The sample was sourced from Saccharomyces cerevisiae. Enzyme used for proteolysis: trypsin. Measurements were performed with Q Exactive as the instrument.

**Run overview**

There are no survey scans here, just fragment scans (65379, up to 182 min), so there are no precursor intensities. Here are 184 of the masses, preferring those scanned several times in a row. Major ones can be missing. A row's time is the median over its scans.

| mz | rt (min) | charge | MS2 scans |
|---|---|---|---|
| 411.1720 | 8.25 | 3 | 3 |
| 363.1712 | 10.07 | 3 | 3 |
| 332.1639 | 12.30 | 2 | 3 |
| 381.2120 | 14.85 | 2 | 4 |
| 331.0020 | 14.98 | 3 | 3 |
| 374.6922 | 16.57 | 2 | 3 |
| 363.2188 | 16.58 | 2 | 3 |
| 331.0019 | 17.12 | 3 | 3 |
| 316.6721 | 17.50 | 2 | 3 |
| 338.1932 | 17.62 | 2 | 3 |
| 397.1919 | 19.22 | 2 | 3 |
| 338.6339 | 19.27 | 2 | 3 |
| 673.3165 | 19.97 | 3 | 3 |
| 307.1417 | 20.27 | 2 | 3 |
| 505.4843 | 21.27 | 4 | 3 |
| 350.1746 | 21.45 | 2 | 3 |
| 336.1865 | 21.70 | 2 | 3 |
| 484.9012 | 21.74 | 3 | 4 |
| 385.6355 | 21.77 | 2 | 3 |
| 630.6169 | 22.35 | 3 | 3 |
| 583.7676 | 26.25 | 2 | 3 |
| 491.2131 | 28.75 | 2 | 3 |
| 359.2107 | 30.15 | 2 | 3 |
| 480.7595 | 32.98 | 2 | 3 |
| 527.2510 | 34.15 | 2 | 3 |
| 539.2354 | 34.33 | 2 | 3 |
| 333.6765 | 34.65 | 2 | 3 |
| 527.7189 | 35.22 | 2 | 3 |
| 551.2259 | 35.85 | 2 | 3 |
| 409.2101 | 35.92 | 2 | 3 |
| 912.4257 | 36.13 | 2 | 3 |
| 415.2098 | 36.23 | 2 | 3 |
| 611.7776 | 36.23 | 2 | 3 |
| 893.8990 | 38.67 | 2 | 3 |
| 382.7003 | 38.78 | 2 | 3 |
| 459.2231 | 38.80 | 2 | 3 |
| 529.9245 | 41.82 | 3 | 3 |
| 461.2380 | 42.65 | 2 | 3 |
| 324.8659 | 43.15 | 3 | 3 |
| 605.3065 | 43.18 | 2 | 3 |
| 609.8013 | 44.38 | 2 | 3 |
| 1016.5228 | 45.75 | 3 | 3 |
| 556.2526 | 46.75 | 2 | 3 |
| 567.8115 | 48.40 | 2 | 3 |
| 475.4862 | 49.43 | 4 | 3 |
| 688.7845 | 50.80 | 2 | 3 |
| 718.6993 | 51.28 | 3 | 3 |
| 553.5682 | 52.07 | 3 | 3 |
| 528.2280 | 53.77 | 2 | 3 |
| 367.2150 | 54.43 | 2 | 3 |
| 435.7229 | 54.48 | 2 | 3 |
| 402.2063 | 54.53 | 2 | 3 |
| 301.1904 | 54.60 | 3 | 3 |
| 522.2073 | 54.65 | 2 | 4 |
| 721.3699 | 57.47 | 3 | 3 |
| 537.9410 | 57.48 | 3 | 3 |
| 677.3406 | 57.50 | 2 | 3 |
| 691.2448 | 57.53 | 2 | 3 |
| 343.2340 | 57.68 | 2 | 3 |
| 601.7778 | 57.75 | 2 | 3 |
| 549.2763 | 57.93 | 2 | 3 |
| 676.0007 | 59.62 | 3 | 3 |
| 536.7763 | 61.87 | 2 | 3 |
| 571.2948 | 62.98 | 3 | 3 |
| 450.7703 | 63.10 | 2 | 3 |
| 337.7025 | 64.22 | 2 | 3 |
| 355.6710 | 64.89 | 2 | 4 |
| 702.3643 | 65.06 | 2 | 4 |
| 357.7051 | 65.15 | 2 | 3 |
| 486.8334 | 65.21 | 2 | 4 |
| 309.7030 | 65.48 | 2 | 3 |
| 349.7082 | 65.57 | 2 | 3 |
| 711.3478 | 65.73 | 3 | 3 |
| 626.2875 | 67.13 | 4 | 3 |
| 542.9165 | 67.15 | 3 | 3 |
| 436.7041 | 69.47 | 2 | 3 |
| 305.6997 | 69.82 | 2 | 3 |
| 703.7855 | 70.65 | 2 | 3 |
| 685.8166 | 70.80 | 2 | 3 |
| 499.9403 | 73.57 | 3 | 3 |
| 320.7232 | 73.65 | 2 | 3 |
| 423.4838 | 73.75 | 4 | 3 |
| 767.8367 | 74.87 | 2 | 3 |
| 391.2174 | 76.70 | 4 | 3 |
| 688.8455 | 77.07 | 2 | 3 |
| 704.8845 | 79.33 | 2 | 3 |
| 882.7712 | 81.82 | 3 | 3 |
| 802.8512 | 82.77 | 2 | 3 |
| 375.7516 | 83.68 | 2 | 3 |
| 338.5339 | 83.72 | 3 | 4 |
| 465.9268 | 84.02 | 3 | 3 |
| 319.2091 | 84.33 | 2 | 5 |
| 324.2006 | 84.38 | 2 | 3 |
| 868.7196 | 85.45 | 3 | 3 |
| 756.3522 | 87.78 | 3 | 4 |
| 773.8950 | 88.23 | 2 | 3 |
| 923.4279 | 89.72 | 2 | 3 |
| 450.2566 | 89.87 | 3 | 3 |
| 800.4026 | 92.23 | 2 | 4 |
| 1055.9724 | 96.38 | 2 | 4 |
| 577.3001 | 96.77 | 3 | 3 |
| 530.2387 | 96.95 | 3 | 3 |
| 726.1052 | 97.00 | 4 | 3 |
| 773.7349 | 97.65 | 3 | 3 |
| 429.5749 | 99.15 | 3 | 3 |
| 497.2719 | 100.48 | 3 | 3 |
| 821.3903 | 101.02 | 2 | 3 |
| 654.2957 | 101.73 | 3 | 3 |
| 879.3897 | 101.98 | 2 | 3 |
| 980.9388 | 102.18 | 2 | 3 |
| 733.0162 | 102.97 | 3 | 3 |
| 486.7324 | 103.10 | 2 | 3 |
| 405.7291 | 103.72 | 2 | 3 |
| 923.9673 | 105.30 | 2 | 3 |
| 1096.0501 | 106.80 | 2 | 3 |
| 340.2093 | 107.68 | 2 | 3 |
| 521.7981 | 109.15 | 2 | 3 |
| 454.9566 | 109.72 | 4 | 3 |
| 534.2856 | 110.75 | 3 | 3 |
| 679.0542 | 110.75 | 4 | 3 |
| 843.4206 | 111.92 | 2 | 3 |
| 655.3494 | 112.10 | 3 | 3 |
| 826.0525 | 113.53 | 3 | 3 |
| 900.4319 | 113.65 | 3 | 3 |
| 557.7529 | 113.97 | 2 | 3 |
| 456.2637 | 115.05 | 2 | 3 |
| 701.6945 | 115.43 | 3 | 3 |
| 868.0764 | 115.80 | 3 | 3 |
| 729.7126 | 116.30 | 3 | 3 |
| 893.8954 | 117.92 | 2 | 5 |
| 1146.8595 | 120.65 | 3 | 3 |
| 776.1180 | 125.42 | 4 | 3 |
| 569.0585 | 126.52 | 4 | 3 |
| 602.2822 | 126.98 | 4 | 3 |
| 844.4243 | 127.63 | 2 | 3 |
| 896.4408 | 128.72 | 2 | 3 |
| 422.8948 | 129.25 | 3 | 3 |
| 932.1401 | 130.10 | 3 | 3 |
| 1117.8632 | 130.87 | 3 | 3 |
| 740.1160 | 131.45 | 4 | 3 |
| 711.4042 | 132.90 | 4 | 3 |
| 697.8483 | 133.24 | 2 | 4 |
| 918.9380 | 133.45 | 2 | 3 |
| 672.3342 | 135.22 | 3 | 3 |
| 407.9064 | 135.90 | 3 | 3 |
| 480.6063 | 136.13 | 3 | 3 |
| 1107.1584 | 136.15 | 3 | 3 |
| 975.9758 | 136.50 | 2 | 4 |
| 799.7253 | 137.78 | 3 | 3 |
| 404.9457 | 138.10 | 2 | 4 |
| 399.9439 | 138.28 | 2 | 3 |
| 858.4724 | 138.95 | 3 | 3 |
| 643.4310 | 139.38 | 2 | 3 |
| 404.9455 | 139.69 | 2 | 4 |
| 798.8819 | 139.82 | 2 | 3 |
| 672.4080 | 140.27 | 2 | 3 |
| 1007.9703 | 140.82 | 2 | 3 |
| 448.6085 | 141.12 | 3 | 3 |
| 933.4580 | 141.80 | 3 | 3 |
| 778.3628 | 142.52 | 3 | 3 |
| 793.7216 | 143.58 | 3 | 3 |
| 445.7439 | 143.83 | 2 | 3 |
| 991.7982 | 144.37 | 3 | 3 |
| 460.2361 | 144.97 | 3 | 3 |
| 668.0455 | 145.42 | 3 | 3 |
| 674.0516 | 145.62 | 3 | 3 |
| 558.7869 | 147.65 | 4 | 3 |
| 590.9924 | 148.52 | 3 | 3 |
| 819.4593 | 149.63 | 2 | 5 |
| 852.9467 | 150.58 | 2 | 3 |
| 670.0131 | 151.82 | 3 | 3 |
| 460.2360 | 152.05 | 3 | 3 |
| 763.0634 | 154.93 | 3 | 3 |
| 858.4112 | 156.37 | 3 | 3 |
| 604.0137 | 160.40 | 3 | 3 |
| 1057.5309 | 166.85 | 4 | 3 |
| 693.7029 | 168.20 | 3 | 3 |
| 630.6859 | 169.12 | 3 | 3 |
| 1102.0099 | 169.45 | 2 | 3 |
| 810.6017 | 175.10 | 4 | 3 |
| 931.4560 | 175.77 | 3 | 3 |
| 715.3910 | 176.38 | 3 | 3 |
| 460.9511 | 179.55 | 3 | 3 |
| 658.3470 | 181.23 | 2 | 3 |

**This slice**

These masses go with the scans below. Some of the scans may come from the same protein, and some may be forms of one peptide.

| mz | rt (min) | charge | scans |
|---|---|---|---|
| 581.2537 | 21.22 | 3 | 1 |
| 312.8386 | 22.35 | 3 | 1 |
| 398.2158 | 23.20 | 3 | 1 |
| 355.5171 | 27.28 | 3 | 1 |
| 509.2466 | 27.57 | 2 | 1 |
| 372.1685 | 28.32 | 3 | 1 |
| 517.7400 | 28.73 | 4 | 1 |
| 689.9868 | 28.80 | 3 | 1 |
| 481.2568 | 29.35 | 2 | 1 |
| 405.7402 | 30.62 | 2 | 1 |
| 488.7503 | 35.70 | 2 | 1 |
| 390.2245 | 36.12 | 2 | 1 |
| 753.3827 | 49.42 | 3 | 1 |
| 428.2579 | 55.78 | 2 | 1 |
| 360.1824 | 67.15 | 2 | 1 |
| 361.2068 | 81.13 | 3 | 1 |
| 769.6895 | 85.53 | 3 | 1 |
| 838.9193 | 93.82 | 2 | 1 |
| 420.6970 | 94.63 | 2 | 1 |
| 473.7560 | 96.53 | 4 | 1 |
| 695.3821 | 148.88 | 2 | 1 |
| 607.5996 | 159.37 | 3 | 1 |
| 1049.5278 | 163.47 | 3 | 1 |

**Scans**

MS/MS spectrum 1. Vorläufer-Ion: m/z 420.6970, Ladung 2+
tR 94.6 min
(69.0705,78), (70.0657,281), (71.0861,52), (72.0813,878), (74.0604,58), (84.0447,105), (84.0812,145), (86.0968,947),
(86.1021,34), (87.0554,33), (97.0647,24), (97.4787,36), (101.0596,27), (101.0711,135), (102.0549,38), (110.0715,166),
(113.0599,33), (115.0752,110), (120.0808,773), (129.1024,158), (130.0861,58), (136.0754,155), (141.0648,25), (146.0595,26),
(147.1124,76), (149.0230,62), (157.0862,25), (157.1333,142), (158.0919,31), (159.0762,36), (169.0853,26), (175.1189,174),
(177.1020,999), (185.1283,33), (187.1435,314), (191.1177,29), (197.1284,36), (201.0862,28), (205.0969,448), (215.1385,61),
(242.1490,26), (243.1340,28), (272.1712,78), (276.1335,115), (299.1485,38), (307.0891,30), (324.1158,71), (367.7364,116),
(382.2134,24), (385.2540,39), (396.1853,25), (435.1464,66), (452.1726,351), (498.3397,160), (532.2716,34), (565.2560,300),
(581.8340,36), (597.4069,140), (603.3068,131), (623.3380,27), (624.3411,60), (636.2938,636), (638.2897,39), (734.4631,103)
Peak assignments: 84.0447: imm(Q-NH3); 86.0968: imm(L/I); 101.0711: imm(Q); 120.0808: imm(F); 157.1333: int(AI-CO); 158.0919: y1-NH3+; 175.1189: y1+; 177.1020: a2+; 185.1283: int(AI); 205.0969: b2+; 242.1490: int(IQ); 276.1335: b3+; 307.0891: y2-NH3+; 324.1158: y2+; 435.1464: y3-NH3+; 452.1726: y3+; 565.2560: y4+; 636.2938: y5+
Sequence: GFAIQC(+45.99)R
Conf.: 0.99
Protein: Pyruvate carboxylase 1 (PYC1, P11154)

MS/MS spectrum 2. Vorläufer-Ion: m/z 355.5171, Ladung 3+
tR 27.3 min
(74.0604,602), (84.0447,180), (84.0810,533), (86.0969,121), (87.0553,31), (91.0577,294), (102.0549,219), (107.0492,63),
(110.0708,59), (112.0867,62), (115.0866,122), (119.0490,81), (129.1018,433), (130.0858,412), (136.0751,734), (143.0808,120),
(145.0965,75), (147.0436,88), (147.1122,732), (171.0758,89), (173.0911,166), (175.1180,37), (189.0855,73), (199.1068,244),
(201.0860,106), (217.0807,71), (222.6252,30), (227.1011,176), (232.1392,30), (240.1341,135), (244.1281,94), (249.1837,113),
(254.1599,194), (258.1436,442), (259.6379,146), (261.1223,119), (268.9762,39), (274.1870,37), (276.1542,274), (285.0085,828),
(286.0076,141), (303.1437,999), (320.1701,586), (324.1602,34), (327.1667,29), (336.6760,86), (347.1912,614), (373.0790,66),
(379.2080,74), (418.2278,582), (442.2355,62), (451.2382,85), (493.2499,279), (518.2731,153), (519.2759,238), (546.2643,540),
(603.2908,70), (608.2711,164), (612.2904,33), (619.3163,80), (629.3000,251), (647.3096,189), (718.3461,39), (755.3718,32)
Peak assignments: 74.0604: y1++; 84.0447: imm(E-H2O); 84.0810: imm(K-NH3); 102.0549: imm(E); 112.0867: imm(R-NH3); 115.0866: int(AA-CO); 129.1018: y1-H2O+; 130.0858: y1-NH3+; 136.0751: imm(Y); 143.0808: int(AA); 145.0965: int(TA-CO); 147.1122: y1+; 173.0911: int(TA); 199.1068: int(PE-CO); 201.0860: int(AE); 227.1011: int(PE); 244.1281: int(TAA); 254.1599: int(RP); 258.1436: y2-H2O+; 276.1542: y2+; 303.1437: b2-NH3+; 320.1701: b2+; 324.1602: b5++; 347.1912: y3+; 418.2278: y4+; 442.2355: y8-H2O++; 451.2382: y8++; 518.2731: a4+; 519.2759: y5+; 546.2643: b4+; 619.3163: a5+; 629.3000: b5-H2O+; 647.3096: b5+; 718.3461: b6+
Sequence: YRPETAAEK
Conf.: 0.99
Protein: Large ribosomal subunit protein eL8A (RPL8A, P17076) (or a close relative)

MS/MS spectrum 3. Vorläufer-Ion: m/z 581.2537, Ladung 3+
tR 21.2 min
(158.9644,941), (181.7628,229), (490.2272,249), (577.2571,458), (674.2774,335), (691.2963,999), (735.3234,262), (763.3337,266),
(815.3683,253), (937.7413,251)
Peak assignments: 490.2272: y4+; 577.2571: y5+; 674.2774: y6-NH3+; 691.2963: y6+; 735.3234: b7+
Sequence: STSKDSEASSANSDEAR
Conf.: 0.90
Protein: rRNA biogenesis protein RRP5 (RRP5, Q05022)

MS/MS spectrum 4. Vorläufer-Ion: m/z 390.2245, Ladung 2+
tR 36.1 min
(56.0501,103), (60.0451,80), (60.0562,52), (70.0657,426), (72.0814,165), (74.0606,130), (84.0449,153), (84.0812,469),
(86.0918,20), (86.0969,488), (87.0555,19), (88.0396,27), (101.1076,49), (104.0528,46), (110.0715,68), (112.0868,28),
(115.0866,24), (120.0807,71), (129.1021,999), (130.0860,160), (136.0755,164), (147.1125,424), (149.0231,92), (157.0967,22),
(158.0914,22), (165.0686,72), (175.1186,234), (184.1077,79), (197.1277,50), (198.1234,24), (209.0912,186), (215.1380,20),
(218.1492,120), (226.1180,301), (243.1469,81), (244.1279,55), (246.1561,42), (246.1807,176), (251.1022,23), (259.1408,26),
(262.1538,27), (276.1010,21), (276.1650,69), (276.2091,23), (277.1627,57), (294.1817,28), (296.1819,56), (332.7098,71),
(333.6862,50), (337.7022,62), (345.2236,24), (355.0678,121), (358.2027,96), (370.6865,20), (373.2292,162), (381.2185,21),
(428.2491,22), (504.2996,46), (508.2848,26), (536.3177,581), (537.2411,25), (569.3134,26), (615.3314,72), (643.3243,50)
Peak assignments: no ion series assigned
Sequence: no confident match

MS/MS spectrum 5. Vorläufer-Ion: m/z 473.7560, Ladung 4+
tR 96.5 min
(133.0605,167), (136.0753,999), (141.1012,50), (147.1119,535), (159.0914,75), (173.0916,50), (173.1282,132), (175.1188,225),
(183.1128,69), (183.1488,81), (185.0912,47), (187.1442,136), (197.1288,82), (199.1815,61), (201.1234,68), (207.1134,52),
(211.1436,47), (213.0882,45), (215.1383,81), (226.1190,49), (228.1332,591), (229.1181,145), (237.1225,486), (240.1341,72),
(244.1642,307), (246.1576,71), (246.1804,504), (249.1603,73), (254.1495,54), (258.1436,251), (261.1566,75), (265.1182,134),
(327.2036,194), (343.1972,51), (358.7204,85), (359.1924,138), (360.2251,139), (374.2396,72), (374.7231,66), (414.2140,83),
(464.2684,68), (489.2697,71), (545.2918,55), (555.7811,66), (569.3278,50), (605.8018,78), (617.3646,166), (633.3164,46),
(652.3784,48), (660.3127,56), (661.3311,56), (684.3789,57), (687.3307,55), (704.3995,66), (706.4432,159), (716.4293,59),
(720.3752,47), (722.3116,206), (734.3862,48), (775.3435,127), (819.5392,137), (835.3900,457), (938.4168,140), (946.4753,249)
Peak assignments: 136.0753: imm(Y); 147.1119: y1+; 228.1332: b4-NH3++; 240.1341: b2-H2O+; 258.1436: b2+; 261.1566: y2+; 343.1972: int(DVK); 358.7204: y6++; 359.1924: b3+; 374.2396: y3+; 489.2697: y4+; 569.3278: b5+; 605.8018: y10++; 617.3646: y5+; 716.4293: y6+; 946.4753: y8+
Sequence: KETLPLTYDDVKDLNK
Conf.: 0.99
Protein: rRNA biogenesis protein RRP5 (RRP5, Q05022)

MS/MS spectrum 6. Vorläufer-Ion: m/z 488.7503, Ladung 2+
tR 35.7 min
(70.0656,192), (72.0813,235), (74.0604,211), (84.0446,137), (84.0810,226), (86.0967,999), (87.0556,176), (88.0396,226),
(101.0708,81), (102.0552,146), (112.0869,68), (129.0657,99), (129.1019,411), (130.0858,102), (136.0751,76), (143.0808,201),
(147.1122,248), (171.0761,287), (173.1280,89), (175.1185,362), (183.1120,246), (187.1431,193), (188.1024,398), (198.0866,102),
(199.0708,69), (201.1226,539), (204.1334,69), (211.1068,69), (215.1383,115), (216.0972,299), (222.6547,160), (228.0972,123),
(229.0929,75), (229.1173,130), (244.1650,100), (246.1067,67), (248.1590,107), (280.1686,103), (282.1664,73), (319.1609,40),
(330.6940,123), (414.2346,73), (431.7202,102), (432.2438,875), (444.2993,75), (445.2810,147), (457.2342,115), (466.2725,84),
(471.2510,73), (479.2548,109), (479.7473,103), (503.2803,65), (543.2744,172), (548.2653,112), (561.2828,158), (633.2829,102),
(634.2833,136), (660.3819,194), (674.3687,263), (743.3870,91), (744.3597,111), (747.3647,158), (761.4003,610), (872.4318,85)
Peak assignments: 70.0656: imm(P); 74.0604: imm(T); 84.0446: imm(E-H2O); 84.0810: imm(K-NH3); 86.0967: imm(L/I); 87.0556: a1+; 102.0552: imm(E); 129.1019: y1-H2O+; 130.0858: y1-NH3+; 147.1122: y1+; 173.1280: int(SL-CO); 183.1120: int(SL-H2O); 188.1024: a2+; 198.0866: b2-H2O+; 199.0708: b2-NH3+; 201.1226: int(SL); 216.0972: b2+; 248.1590: y2+; 414.2346: y4-H2O+; 432.2438: y4+; 479.7473: p-H2O++; 543.2744: y5-H2O+; 561.2828: y5+; 674.3687: y6+; 743.3870: y7-H2O+; 761.4003: y7+
Sequence: NTSLEPSTK
Conf.: 0.99
Protein: rRNA biogenesis protein RRP5 (RRP5, Q05022)

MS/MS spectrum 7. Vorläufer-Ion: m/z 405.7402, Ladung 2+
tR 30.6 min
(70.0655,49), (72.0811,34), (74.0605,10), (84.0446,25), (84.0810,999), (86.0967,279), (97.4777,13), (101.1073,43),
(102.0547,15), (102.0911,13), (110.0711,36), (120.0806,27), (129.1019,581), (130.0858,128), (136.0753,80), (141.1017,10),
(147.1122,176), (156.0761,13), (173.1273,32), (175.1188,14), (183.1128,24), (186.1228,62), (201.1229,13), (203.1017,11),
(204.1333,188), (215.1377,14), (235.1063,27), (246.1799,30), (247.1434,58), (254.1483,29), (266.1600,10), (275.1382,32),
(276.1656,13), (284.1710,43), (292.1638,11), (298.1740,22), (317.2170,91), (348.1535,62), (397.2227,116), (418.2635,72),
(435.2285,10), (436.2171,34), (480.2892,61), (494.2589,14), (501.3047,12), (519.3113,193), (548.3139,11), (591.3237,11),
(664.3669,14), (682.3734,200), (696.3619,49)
Peak assignments: 74.0605: imm(T); 84.0810: imm(K-NH3); 86.0967: imm(L/I); 101.1073: a1+; 129.1019: y1-H2O+; 130.0858: y1-NH3+; 136.0753: imm(Y); 147.1122: y1+; 186.1228: y2-H2O+; 201.1229: y4-NH3++; 203.1017: int(TT); 204.1333: y2+; 215.1377: int(TL); 275.1382: b2-NH3+; 292.1638: b2+; 317.2170: y3+; 397.2227: p-NH3++; 418.2635: y4+; 494.2589: b4+; 501.3047: y5-H2O+; 519.3113: y5+; 664.3669: b6+; 682.3734: y6+
Sequence: KYTTLGK
Conf.: 0.99
Protein: Large ribosomal subunit protein uL13B (RPL16B, P26785) (or a close relative)

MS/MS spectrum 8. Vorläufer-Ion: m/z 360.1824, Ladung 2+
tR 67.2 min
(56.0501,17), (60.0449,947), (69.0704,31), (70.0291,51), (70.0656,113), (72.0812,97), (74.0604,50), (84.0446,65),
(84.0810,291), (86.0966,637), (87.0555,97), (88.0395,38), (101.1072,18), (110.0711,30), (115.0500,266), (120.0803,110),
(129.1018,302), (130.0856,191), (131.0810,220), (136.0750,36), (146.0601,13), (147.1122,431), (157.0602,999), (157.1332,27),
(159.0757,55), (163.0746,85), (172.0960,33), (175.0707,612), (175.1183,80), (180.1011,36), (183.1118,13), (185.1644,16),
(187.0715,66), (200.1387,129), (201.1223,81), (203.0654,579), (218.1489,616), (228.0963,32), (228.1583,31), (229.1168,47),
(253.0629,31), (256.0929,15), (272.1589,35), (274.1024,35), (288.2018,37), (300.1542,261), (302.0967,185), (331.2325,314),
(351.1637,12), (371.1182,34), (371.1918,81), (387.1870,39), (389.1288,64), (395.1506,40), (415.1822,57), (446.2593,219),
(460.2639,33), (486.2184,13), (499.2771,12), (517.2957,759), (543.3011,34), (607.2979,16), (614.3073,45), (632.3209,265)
Peak assignments: 60.0449: a1+; 84.0810: imm(K-NH3); 86.0966: imm(L/I); 88.0395: imm(D); 101.1072: imm(K); 129.1018: y1-H2O+; 130.0856: y1-NH3+; 147.1122: y1+; 159.0757: int(DA-CO); 175.0707: a2+; 187.0715: int(DA); 200.1387: y2-H2O+; 201.1223: y2-NH3+; 203.0654: b2+; 218.1489: y2+; 229.1168: int(DI); 256.0929: b3-H2O+; 274.1024: b3+; 300.1542: int(ADI); 302.0967: int(DAD); 331.2325: y3+; 371.1182: b4-H2O+; 371.1918: int(ADIA); 389.1288: b4+; 415.1822: int(DADI); 446.2593: y4+; 517.2957: y5+; 614.3073: y6-H2O+; 632.3209: y6+
Sequence: SDADIAK
Conf.: 0.99
Protein: Phosphoglycerate mutase 1 (GPM1, P00950)

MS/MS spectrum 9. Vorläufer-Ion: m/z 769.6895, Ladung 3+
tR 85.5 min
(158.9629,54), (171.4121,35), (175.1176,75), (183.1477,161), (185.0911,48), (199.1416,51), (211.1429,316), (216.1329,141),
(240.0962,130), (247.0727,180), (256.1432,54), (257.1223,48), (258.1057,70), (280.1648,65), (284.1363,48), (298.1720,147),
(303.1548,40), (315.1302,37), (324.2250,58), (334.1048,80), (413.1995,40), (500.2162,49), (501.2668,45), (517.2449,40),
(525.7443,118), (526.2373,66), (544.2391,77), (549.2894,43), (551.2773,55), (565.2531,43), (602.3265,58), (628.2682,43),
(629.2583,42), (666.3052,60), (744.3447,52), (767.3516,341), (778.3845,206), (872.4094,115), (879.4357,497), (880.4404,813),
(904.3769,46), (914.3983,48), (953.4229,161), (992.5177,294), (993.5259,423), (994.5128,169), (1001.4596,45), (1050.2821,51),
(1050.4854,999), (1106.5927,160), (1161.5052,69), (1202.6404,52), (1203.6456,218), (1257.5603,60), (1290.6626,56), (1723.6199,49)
Peak assignments: 216.1329: b2+; 501.2668: b5+; 525.7443: y8++; 551.2773: y4+; 565.2531: b10++; 628.2682: int(PWTDQ); 666.3052: y5+; 744.3447: b7+; 767.3516: y6+; 872.4094: b8+; 953.4229: y7+; 1001.4596: b9+; 1050.4854: y8+; 1161.5052: y9-NH3+; 1257.5603: b11+
Sequence: SKEGVNEQEQQPWTDQFEK
Conf.: 0.99
Protein: Peroxisomal targeting signal receptor (PEX5, P35056)

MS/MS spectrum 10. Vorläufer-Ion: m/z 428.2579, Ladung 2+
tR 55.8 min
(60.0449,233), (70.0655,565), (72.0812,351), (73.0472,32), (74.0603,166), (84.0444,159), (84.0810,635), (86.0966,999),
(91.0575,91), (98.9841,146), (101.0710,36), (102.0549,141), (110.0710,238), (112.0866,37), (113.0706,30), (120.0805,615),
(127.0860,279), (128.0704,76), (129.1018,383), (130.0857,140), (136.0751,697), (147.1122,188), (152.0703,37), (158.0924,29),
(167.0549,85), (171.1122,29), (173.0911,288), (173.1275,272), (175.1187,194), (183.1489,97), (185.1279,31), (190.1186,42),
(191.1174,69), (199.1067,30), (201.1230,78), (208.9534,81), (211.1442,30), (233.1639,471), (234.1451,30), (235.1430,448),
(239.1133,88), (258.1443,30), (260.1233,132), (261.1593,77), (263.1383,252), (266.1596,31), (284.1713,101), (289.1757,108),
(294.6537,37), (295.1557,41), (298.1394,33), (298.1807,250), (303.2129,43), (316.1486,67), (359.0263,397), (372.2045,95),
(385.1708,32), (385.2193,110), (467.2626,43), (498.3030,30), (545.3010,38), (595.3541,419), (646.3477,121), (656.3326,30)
Peak assignments: 70.0655: imm(P); 74.0603: imm(T); 84.0810: imm(K-NH3); 86.0966: imm(L/I); 110.0710: imm(H); 120.0805: imm(F); 129.1018: y1-H2O+; 130.0857: y1-NH3+; 147.1122: y1+; 233.1639: a2+; 261.1593: b2+; 266.1596: y2-H2O+; 284.1713: y2+; 289.1757: y5-H2O++; 298.1807: y5++; 385.2193: y3+; 498.3030: y4+; 595.3541: y5+
Sequence: FLPITHK
Conf.: 0.75
Protein: rRNA biogenesis protein RRP5 (RRP5, Q05022), if the peptide is right

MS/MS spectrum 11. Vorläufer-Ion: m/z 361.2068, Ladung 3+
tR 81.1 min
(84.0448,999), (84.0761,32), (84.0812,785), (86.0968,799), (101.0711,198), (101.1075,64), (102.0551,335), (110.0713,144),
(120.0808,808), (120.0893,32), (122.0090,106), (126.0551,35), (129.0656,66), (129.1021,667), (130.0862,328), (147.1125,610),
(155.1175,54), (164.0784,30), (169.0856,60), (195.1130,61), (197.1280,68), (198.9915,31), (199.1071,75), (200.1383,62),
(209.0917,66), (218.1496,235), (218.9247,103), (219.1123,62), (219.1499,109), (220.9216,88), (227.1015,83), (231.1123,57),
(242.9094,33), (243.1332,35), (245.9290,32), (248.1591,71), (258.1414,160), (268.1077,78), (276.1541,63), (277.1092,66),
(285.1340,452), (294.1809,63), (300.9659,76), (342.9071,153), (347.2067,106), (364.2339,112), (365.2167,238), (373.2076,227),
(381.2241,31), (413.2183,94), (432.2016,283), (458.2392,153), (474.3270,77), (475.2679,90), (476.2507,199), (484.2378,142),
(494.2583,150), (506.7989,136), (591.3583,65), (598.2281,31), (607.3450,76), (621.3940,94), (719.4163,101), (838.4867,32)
Peak assignments: 84.0448: imm(E-H2O); 84.0812: imm(K-NH3); 86.0968: imm(L/I); 101.0711: imm(Q); 101.1075: a1+; 102.0551: imm(E); 120.0808: imm(F); 129.1021: y1-H2O+; 130.0862: y1-NH3+; 147.1125: y1+; 200.1383: y2-H2O+; 218.1496: y2+; 347.2067: b3+; 365.2167: y3+; 458.2392: b4-NH3+; 475.2679: b4+; 476.2507: y4-H2O+; 494.2583: y4+; 607.3450: y5+
Sequence: KFAQLEFAK
Conf.: 0.99
Protein: rRNA biogenesis protein RRP5 (RRP5, Q05022)

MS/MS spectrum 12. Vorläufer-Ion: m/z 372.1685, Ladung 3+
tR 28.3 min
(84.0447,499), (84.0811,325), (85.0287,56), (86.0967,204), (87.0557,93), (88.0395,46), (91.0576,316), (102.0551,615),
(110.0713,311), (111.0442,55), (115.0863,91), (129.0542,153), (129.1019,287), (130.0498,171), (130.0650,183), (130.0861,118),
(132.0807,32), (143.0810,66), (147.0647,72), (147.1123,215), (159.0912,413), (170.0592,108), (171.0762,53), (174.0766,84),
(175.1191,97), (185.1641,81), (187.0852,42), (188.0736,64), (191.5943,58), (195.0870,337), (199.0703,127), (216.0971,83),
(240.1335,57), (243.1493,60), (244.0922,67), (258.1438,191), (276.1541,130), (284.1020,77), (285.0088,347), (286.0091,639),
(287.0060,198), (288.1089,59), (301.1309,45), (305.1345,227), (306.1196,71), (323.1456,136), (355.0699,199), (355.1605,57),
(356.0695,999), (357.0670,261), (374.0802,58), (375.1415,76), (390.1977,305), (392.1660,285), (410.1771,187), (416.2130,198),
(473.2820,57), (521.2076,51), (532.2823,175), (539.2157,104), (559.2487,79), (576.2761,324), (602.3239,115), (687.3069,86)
Peak assignments: 84.0447: imm(E-H2O); 84.0811: imm(K-NH3); 87.0557: imm(N); 102.0551: imm(E); 110.0713: imm(H); 129.1019: y1-H2O+; 130.0861: y1-NH3+; 147.1123: y1+; 159.0912: imm(W); 195.0870: b2+; 258.1438: y2-H2O+; 276.1541: y2+; 305.1345: b3-H2O+; 306.1196: b3-NH3+; 323.1456: b3+; 390.1977: y3+; 392.1660: b4-H2O+; 410.1771: b4+; 521.2076: b5-H2O+; 539.2157: b5+; 559.2487: y4-NH3+; 576.2761: y4+; 687.3069: y5-H2O+
Sequence: HGQSEWNEK
Conf.: 0.99
Protein: Phosphoglycerate mutase 1 (GPM1, P00950)

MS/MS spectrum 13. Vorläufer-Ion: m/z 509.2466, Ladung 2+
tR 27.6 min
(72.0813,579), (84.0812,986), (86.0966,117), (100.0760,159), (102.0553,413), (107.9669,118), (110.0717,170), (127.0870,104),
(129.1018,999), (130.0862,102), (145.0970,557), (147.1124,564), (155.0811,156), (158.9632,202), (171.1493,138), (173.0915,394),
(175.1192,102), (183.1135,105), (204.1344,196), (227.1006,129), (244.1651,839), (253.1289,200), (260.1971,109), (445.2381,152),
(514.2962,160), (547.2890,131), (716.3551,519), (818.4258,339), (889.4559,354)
Peak assignments: 72.0813: imm(V); 84.0812: imm(K-NH3); 102.0553: imm(E); 129.1018: y1-H2O+; 130.0862: y1-NH3+; 145.0970: a2+; 147.1124: y1+; 155.0811: b2-H2O+; 173.0915: b2+; 244.1651: y2+; 514.2962: y5+; 716.3551: y7+
Sequence: ATESDGNVPK
Conf.: 0.99
Protein: Pre-mRNA polyadenylation factor FIP1 (FIP1, P45976)

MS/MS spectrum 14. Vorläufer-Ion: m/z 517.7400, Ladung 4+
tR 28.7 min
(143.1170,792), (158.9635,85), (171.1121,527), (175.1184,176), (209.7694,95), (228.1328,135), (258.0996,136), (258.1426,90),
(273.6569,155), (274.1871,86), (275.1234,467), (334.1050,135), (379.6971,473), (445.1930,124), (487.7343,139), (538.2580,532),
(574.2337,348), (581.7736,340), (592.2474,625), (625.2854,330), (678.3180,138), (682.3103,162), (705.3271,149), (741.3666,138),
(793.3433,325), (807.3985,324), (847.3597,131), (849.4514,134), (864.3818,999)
Peak assignments: 175.1184: y1+; 228.1328: int(LN); 273.6569: y4++; 275.1234: b2+; 379.6971: y6++; 445.1930: b4-H2O+; 487.7343: y8++; 538.2580: y9++; 574.2337: b5-H2O+; 581.7736: y10++; 592.2474: b5+; 625.2854: y11++; 682.3103: y12++; 705.3271: b6+; 741.3666: y6-NH3+
Sequence: HHTSELNSSTSEPDSQRR
Conf.: 0.99
Protein: Iron transporter FTH1 (FTH1, P38310)

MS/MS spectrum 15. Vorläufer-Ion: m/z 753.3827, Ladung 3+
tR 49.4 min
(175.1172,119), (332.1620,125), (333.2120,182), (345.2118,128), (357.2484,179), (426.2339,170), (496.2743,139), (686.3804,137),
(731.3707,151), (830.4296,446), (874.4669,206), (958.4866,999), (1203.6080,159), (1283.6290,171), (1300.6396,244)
Peak assignments: 357.2484: y3+; 426.2339: int(PTVQ); 686.3804: y6+; 731.3707: b7+; 830.4296: b8+; 874.4669: y8+; 958.4866: b9+; 1203.6080: y11+; 1283.6290: y12-NH3+; 1300.6396: y12+
Sequence: SSTTRPTVQPSNQSTQSNPIK
Conf.: 0.90
Protein: RQC trigger complex subunit RQT4 (RQT4, P36119)

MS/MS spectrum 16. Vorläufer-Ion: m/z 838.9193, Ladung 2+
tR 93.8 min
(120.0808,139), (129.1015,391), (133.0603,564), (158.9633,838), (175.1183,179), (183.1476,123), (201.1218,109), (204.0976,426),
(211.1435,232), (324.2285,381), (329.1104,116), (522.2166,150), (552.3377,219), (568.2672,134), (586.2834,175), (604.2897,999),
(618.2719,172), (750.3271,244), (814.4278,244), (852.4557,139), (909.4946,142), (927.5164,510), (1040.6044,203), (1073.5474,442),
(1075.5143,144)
Peak assignments: 133.0603: y1+; 183.1476: int(PL-CO); 204.0976: y2+; 211.1435: int(PL); 324.2285: int(PLI); 522.2166: y6+; 552.3377: int(PLIID); 586.2834: b6-H2O+; 604.2897: b6+; 750.3271: y8+; 814.4278: b8+; 909.4946: b9-H2O+; 927.5164: b9+; 1040.6044: b10+; 1073.5474: y11+
Sequence: SKDSSVPLIIDSSGSAN
Conf.: 0.90
Protein: Iron transporter FTH1 (FTH1, P38310)

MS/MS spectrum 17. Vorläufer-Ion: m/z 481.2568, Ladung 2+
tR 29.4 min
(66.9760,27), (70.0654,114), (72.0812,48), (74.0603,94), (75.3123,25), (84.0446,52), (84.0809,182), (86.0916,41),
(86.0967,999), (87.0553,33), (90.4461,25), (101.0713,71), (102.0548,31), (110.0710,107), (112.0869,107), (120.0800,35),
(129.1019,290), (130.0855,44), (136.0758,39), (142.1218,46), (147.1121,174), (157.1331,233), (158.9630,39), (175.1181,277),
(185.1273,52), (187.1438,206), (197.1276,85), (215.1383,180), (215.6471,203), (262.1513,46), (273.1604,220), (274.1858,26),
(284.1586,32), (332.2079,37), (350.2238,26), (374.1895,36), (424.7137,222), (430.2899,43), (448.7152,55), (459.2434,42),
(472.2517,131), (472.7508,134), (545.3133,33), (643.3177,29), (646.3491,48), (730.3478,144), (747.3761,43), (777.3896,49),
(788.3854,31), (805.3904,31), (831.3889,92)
Peak assignments: 72.0812: imm(V); 74.0603: imm(T); 86.0967: imm(L/I); 112.0869: imm(R-NH3); 175.1181: y1+; 187.1438: a2+; 197.1276: b2-H2O+; 215.1383: b2+; 273.1604: y4++; 284.1586: b3-H2O+; 374.1895: y6++; 424.7137: y7++; 430.2899: y3+; 472.2517: p-H2O++; 472.7508: p-H2O++ isotope; 545.3133: y4+; 643.3177: y5-NH3+; 730.3478: y6-NH3+; 747.3761: y6+; 831.3889: y7-NH3+
Sequence: LTSDDVRR
Conf.: 0.70
Protein: Pyruvate carboxylase 1 (PYC1, P11154), if the peptide is right

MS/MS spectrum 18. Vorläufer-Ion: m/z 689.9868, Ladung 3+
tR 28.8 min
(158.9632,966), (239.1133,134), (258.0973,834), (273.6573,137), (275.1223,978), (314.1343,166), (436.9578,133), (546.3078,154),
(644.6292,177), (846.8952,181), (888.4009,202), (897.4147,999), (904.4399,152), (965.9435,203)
Peak assignments: 239.1133: int(HT); 273.6573: y4++; 275.1223: b2+; 314.1343: int(SEP); 546.3078: y4+; 846.8952: y15++; 888.4009: b8-H2O+; 897.4147: y16++; 965.9435: y17++
Sequence: HHTSELNSSTSEPDSQRR
Conf.: 0.60
Protein: Iron transporter FTH1 (FTH1, P38310), if the peptide is right

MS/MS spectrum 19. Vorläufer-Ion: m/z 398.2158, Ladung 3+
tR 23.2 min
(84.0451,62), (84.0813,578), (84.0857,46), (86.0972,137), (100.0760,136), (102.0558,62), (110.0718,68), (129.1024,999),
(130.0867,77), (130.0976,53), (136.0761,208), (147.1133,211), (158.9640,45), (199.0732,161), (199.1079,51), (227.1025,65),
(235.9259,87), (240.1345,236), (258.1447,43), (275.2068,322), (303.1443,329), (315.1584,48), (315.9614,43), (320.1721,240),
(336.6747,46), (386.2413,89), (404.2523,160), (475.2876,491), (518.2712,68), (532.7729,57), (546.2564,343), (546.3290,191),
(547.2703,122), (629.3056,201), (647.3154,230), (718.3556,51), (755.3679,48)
Relative to scan 2, this peptide measures about 128.10 Da heavier. The peaks in common include scan 2's b2+, b4+, b5+, b6+ and y1+. Shifted by that mass: scan 2's y2+ to 404.2523 (y3+ here), y3+ to 475.2876 (y4+ here), y4+ to 546.3290 (y5+ here).
Peak assignments: 84.0451: imm(E-H2O); 84.0813: imm(K-NH3); 102.0558: imm(E); 129.1024: y1-H2O+; 130.0867: y1-NH3+; 136.0761: imm(Y); 147.1133: y1+; 199.1079: int(PE-CO); 227.1025: int(PE); 240.1345: int(EK-H2O); 258.1447: int(EK); 275.2068: y2+; 303.1443: b2-NH3+; 315.1584: b5-H2O++; 320.1721: b2+; 386.2413: y3-H2O+; 404.2523: y3+; 475.2876: y4+; 518.2712: a4+; 546.2564: b4+; 546.3290: y5+; 629.3056: b5-H2O+; 647.3154: b5+; 718.3556: b6+
Sequence: YRPETAAEKK
Conf.: 0.99
Protein: Large ribosomal subunit protein eL8A (RPL8A, P17076) (or a close relative)

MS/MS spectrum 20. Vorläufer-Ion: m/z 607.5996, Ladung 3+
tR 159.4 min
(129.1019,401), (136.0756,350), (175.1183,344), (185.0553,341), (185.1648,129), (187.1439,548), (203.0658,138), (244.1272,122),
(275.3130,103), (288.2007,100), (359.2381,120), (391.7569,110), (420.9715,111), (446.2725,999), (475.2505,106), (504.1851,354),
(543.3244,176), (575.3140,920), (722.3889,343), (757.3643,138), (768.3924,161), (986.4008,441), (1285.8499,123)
Peak assignments: 175.1183: y1+; 203.0658: a2+; 244.1272: int(DK); 288.2007: y2+; 359.2381: y3+; 446.2725: y4+; 575.3140: y5+; 722.3889: y6+; 986.4008: y8+
Sequence: DDFDKTIDC(+45.99)FESALR
Conf.: 0.99
Protein: Peroxisomal targeting signal receptor (PEX5, P35056)

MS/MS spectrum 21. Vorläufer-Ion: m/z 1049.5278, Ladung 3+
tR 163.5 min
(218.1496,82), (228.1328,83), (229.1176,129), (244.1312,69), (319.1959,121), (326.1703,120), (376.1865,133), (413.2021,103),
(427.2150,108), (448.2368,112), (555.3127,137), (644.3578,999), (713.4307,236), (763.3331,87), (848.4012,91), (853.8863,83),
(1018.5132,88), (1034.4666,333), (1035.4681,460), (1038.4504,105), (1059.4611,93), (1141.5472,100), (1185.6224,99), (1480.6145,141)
Peak assignments: 218.1496: y2+; 228.1328: int(QV); 229.1176: b2+; 319.1959: y3+; 326.1703: int(PVE); 376.1865: b3+; 427.2150: int(PVET); 448.2368: y4+; 555.3127: int(PVETK); 644.3578: y6+; 1059.4611: b10-NH3+; 1480.6145: b14+
Sequence: EVFVSDGENVDSSDLLVLLEDQVPVETKA
Conf.: 0.90
Protein: Pyruvate carboxylase 1 (PYC1, P11154)

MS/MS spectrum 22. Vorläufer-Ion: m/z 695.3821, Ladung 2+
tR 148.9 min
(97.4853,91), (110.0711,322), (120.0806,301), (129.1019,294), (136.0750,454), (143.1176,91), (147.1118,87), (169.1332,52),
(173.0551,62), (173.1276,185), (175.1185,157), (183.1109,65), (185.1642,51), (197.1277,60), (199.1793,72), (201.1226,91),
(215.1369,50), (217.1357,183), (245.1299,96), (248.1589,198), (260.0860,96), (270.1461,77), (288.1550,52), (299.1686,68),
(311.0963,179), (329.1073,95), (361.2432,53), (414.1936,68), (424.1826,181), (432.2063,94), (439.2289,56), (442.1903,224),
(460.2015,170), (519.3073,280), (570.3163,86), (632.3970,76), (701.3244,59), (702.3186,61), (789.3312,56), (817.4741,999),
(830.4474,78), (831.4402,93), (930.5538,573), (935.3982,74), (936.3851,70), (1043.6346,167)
Peak assignments: 129.1019: y1-H2O+; 147.1118: y1+; 173.0551: b2+; 173.1276: int(SL-CO); 183.1109: int(SL-H2O); 197.1277: int(IT-H2O); 201.1226: int(SL); 215.1369: int(IT); 248.1589: y2+; 260.0860: b3+; 288.1550: int(SSL); 299.1686: int(LGQ); 329.1073: b4-H2O+; 361.2432: y3+; 432.2063: a5+; 442.1903: b5-H2O+; 460.2015: b5+; 519.3073: y5+; 632.3970: y6+; 817.4741: y8+; 930.5538: y9+; 1043.6346: y10+
Sequence: N(+0.98)GSSLLGQISAITK
Conf.: 0.98
Protein: rRNA biogenesis protein RRP5 (RRP5, Q05022)

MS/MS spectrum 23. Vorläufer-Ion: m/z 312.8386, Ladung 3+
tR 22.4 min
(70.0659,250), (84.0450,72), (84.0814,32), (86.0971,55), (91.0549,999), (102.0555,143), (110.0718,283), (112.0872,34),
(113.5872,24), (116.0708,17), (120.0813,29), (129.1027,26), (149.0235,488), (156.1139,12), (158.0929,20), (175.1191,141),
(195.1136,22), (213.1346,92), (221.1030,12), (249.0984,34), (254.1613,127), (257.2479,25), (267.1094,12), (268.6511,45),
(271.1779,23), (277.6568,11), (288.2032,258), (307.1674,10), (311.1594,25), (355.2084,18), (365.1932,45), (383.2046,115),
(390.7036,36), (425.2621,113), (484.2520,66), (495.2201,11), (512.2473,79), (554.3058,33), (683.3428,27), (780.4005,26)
Peak assignments: 70.0659: imm(P); 84.0450: imm(E-H2O); 86.0971: imm(L/I); 102.0555: imm(E); 110.0718: imm(H); 112.0872: imm(R-NH3); 158.0929: y1-NH3+; 175.1191: y1+; 213.1346: y3++; 249.0984: int(EH-H2O); 254.1613: b2+; 267.1094: int(EH); 268.6511: y4-H2O++; 271.1779: y2-NH3+; 277.6568: y4++; 288.2032: y2+; 355.2084: a3+; 365.1932: b3-H2O+; 383.2046: b3+; 390.7036: y6++; 425.2621: y3+; 484.2520: a4+; 495.2201: b4-NH3+; 512.2473: b4+; 554.3058: y4+; 683.3428: y5+; 780.4005: y6+
Sequence: RPEEHLR
Conf.: 0.99
Protein: rRNA biogenesis protein RRP5 (RRP5, Q05022)

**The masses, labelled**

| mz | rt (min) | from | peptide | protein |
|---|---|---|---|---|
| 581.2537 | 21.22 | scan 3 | STSKDSEASSANSDEAR | RRP5 |
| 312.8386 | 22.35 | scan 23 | RPEEHLR | RRP5 |
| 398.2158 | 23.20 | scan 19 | YRPETAAEKK | RPL8A (or a close relative) |
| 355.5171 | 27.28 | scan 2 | YRPETAAEK | RPL8A (or a close relative) |
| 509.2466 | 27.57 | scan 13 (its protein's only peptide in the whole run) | ATESDGNVPK | FIP1 (rests on one peptide) |
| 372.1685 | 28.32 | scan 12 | HGQSEWNEK | GPM1 |
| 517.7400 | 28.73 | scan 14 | HHTSELNSSTSEPDSQRR | FTH1 |
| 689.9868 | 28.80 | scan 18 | HHTSELNSSTSEPDSQRR (uncertain) | FTH1, if the peptide is right |
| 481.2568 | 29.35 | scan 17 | LTSDDVRR (uncertain) | PYC1, if the peptide is right |
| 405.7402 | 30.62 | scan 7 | KYTTLGK | RPL16B (or a close relative) |
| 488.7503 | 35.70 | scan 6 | NTSLEPSTK | RRP5 |
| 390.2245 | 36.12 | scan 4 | not assigned | - |
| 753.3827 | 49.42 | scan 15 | SSTTRPTVQPSNQSTQSNPIK | RQT4 |
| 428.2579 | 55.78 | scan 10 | FLPITHK (uncertain) | RRP5, if the peptide is right |
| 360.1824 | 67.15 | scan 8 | SDADIAK | GPM1 |
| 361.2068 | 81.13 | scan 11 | KFAQLEFAK | RRP5 |
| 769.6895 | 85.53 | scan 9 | SKEGVNEQEQQPWTDQFEK | PEX5 |
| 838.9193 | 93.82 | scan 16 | SKDSSVPLIIDSSGSAN | FTH1 |
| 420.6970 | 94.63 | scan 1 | GFAIQC(+45.99)R | PYC1 |
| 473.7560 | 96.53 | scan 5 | KETLPLTYDDVKDLNK | RRP5 |
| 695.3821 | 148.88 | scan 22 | N(+0.98)GSSLLGQISAITK | RRP5 |
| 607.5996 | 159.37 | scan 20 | DDFDKTIDC(+45.99)FESALR | PEX5 |
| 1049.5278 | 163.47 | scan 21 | EVFVSDGENVDSSDLLVLLEDQVPVETKA | PYC1 |

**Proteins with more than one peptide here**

- Scans 1 and 21: 2 peptides of Pyruvate carboxylase 1 (PYC1, P11154). These scans cover residues 355-361 and 1150-1178 of its 1178 residues. Scan 17 may belong here too.
- Scans 2 and 19: 2 peptides of Large ribosomal subunit protein eL8A (RPL8A, P17076). These scans cover residues 97-106 of its 256 residues. Each could also come from a close relative.
- Scans 3, 5, 6, 11, 22 and 23: 6 peptides of rRNA biogenesis protein RRP5 (RRP5, Q05022). These scans cover residues 88-104, 118-131, 221-229, 646-652, 778-793 and 1623-1631 of its 1729 residues. Scan 10 may belong here too.
- Scans 8 and 12: 2 peptides of Phosphoglycerate mutase 1 (GPM1, P00950). These scans cover residues 9-17 and 197-203 of its 247 residues.
- Scans 9 and 20: 2 peptides of Peroxisomal targeting signal receptor (PEX5, P35056). These scans cover residues 192-210 and 471-485 of its 612 residues.
- Scans 14 and 16: 2 peptides of Iron transporter FTH1 (FTH1, P38310). These scans cover residues 431-465 of its 465 residues. Scan 18 may belong here too.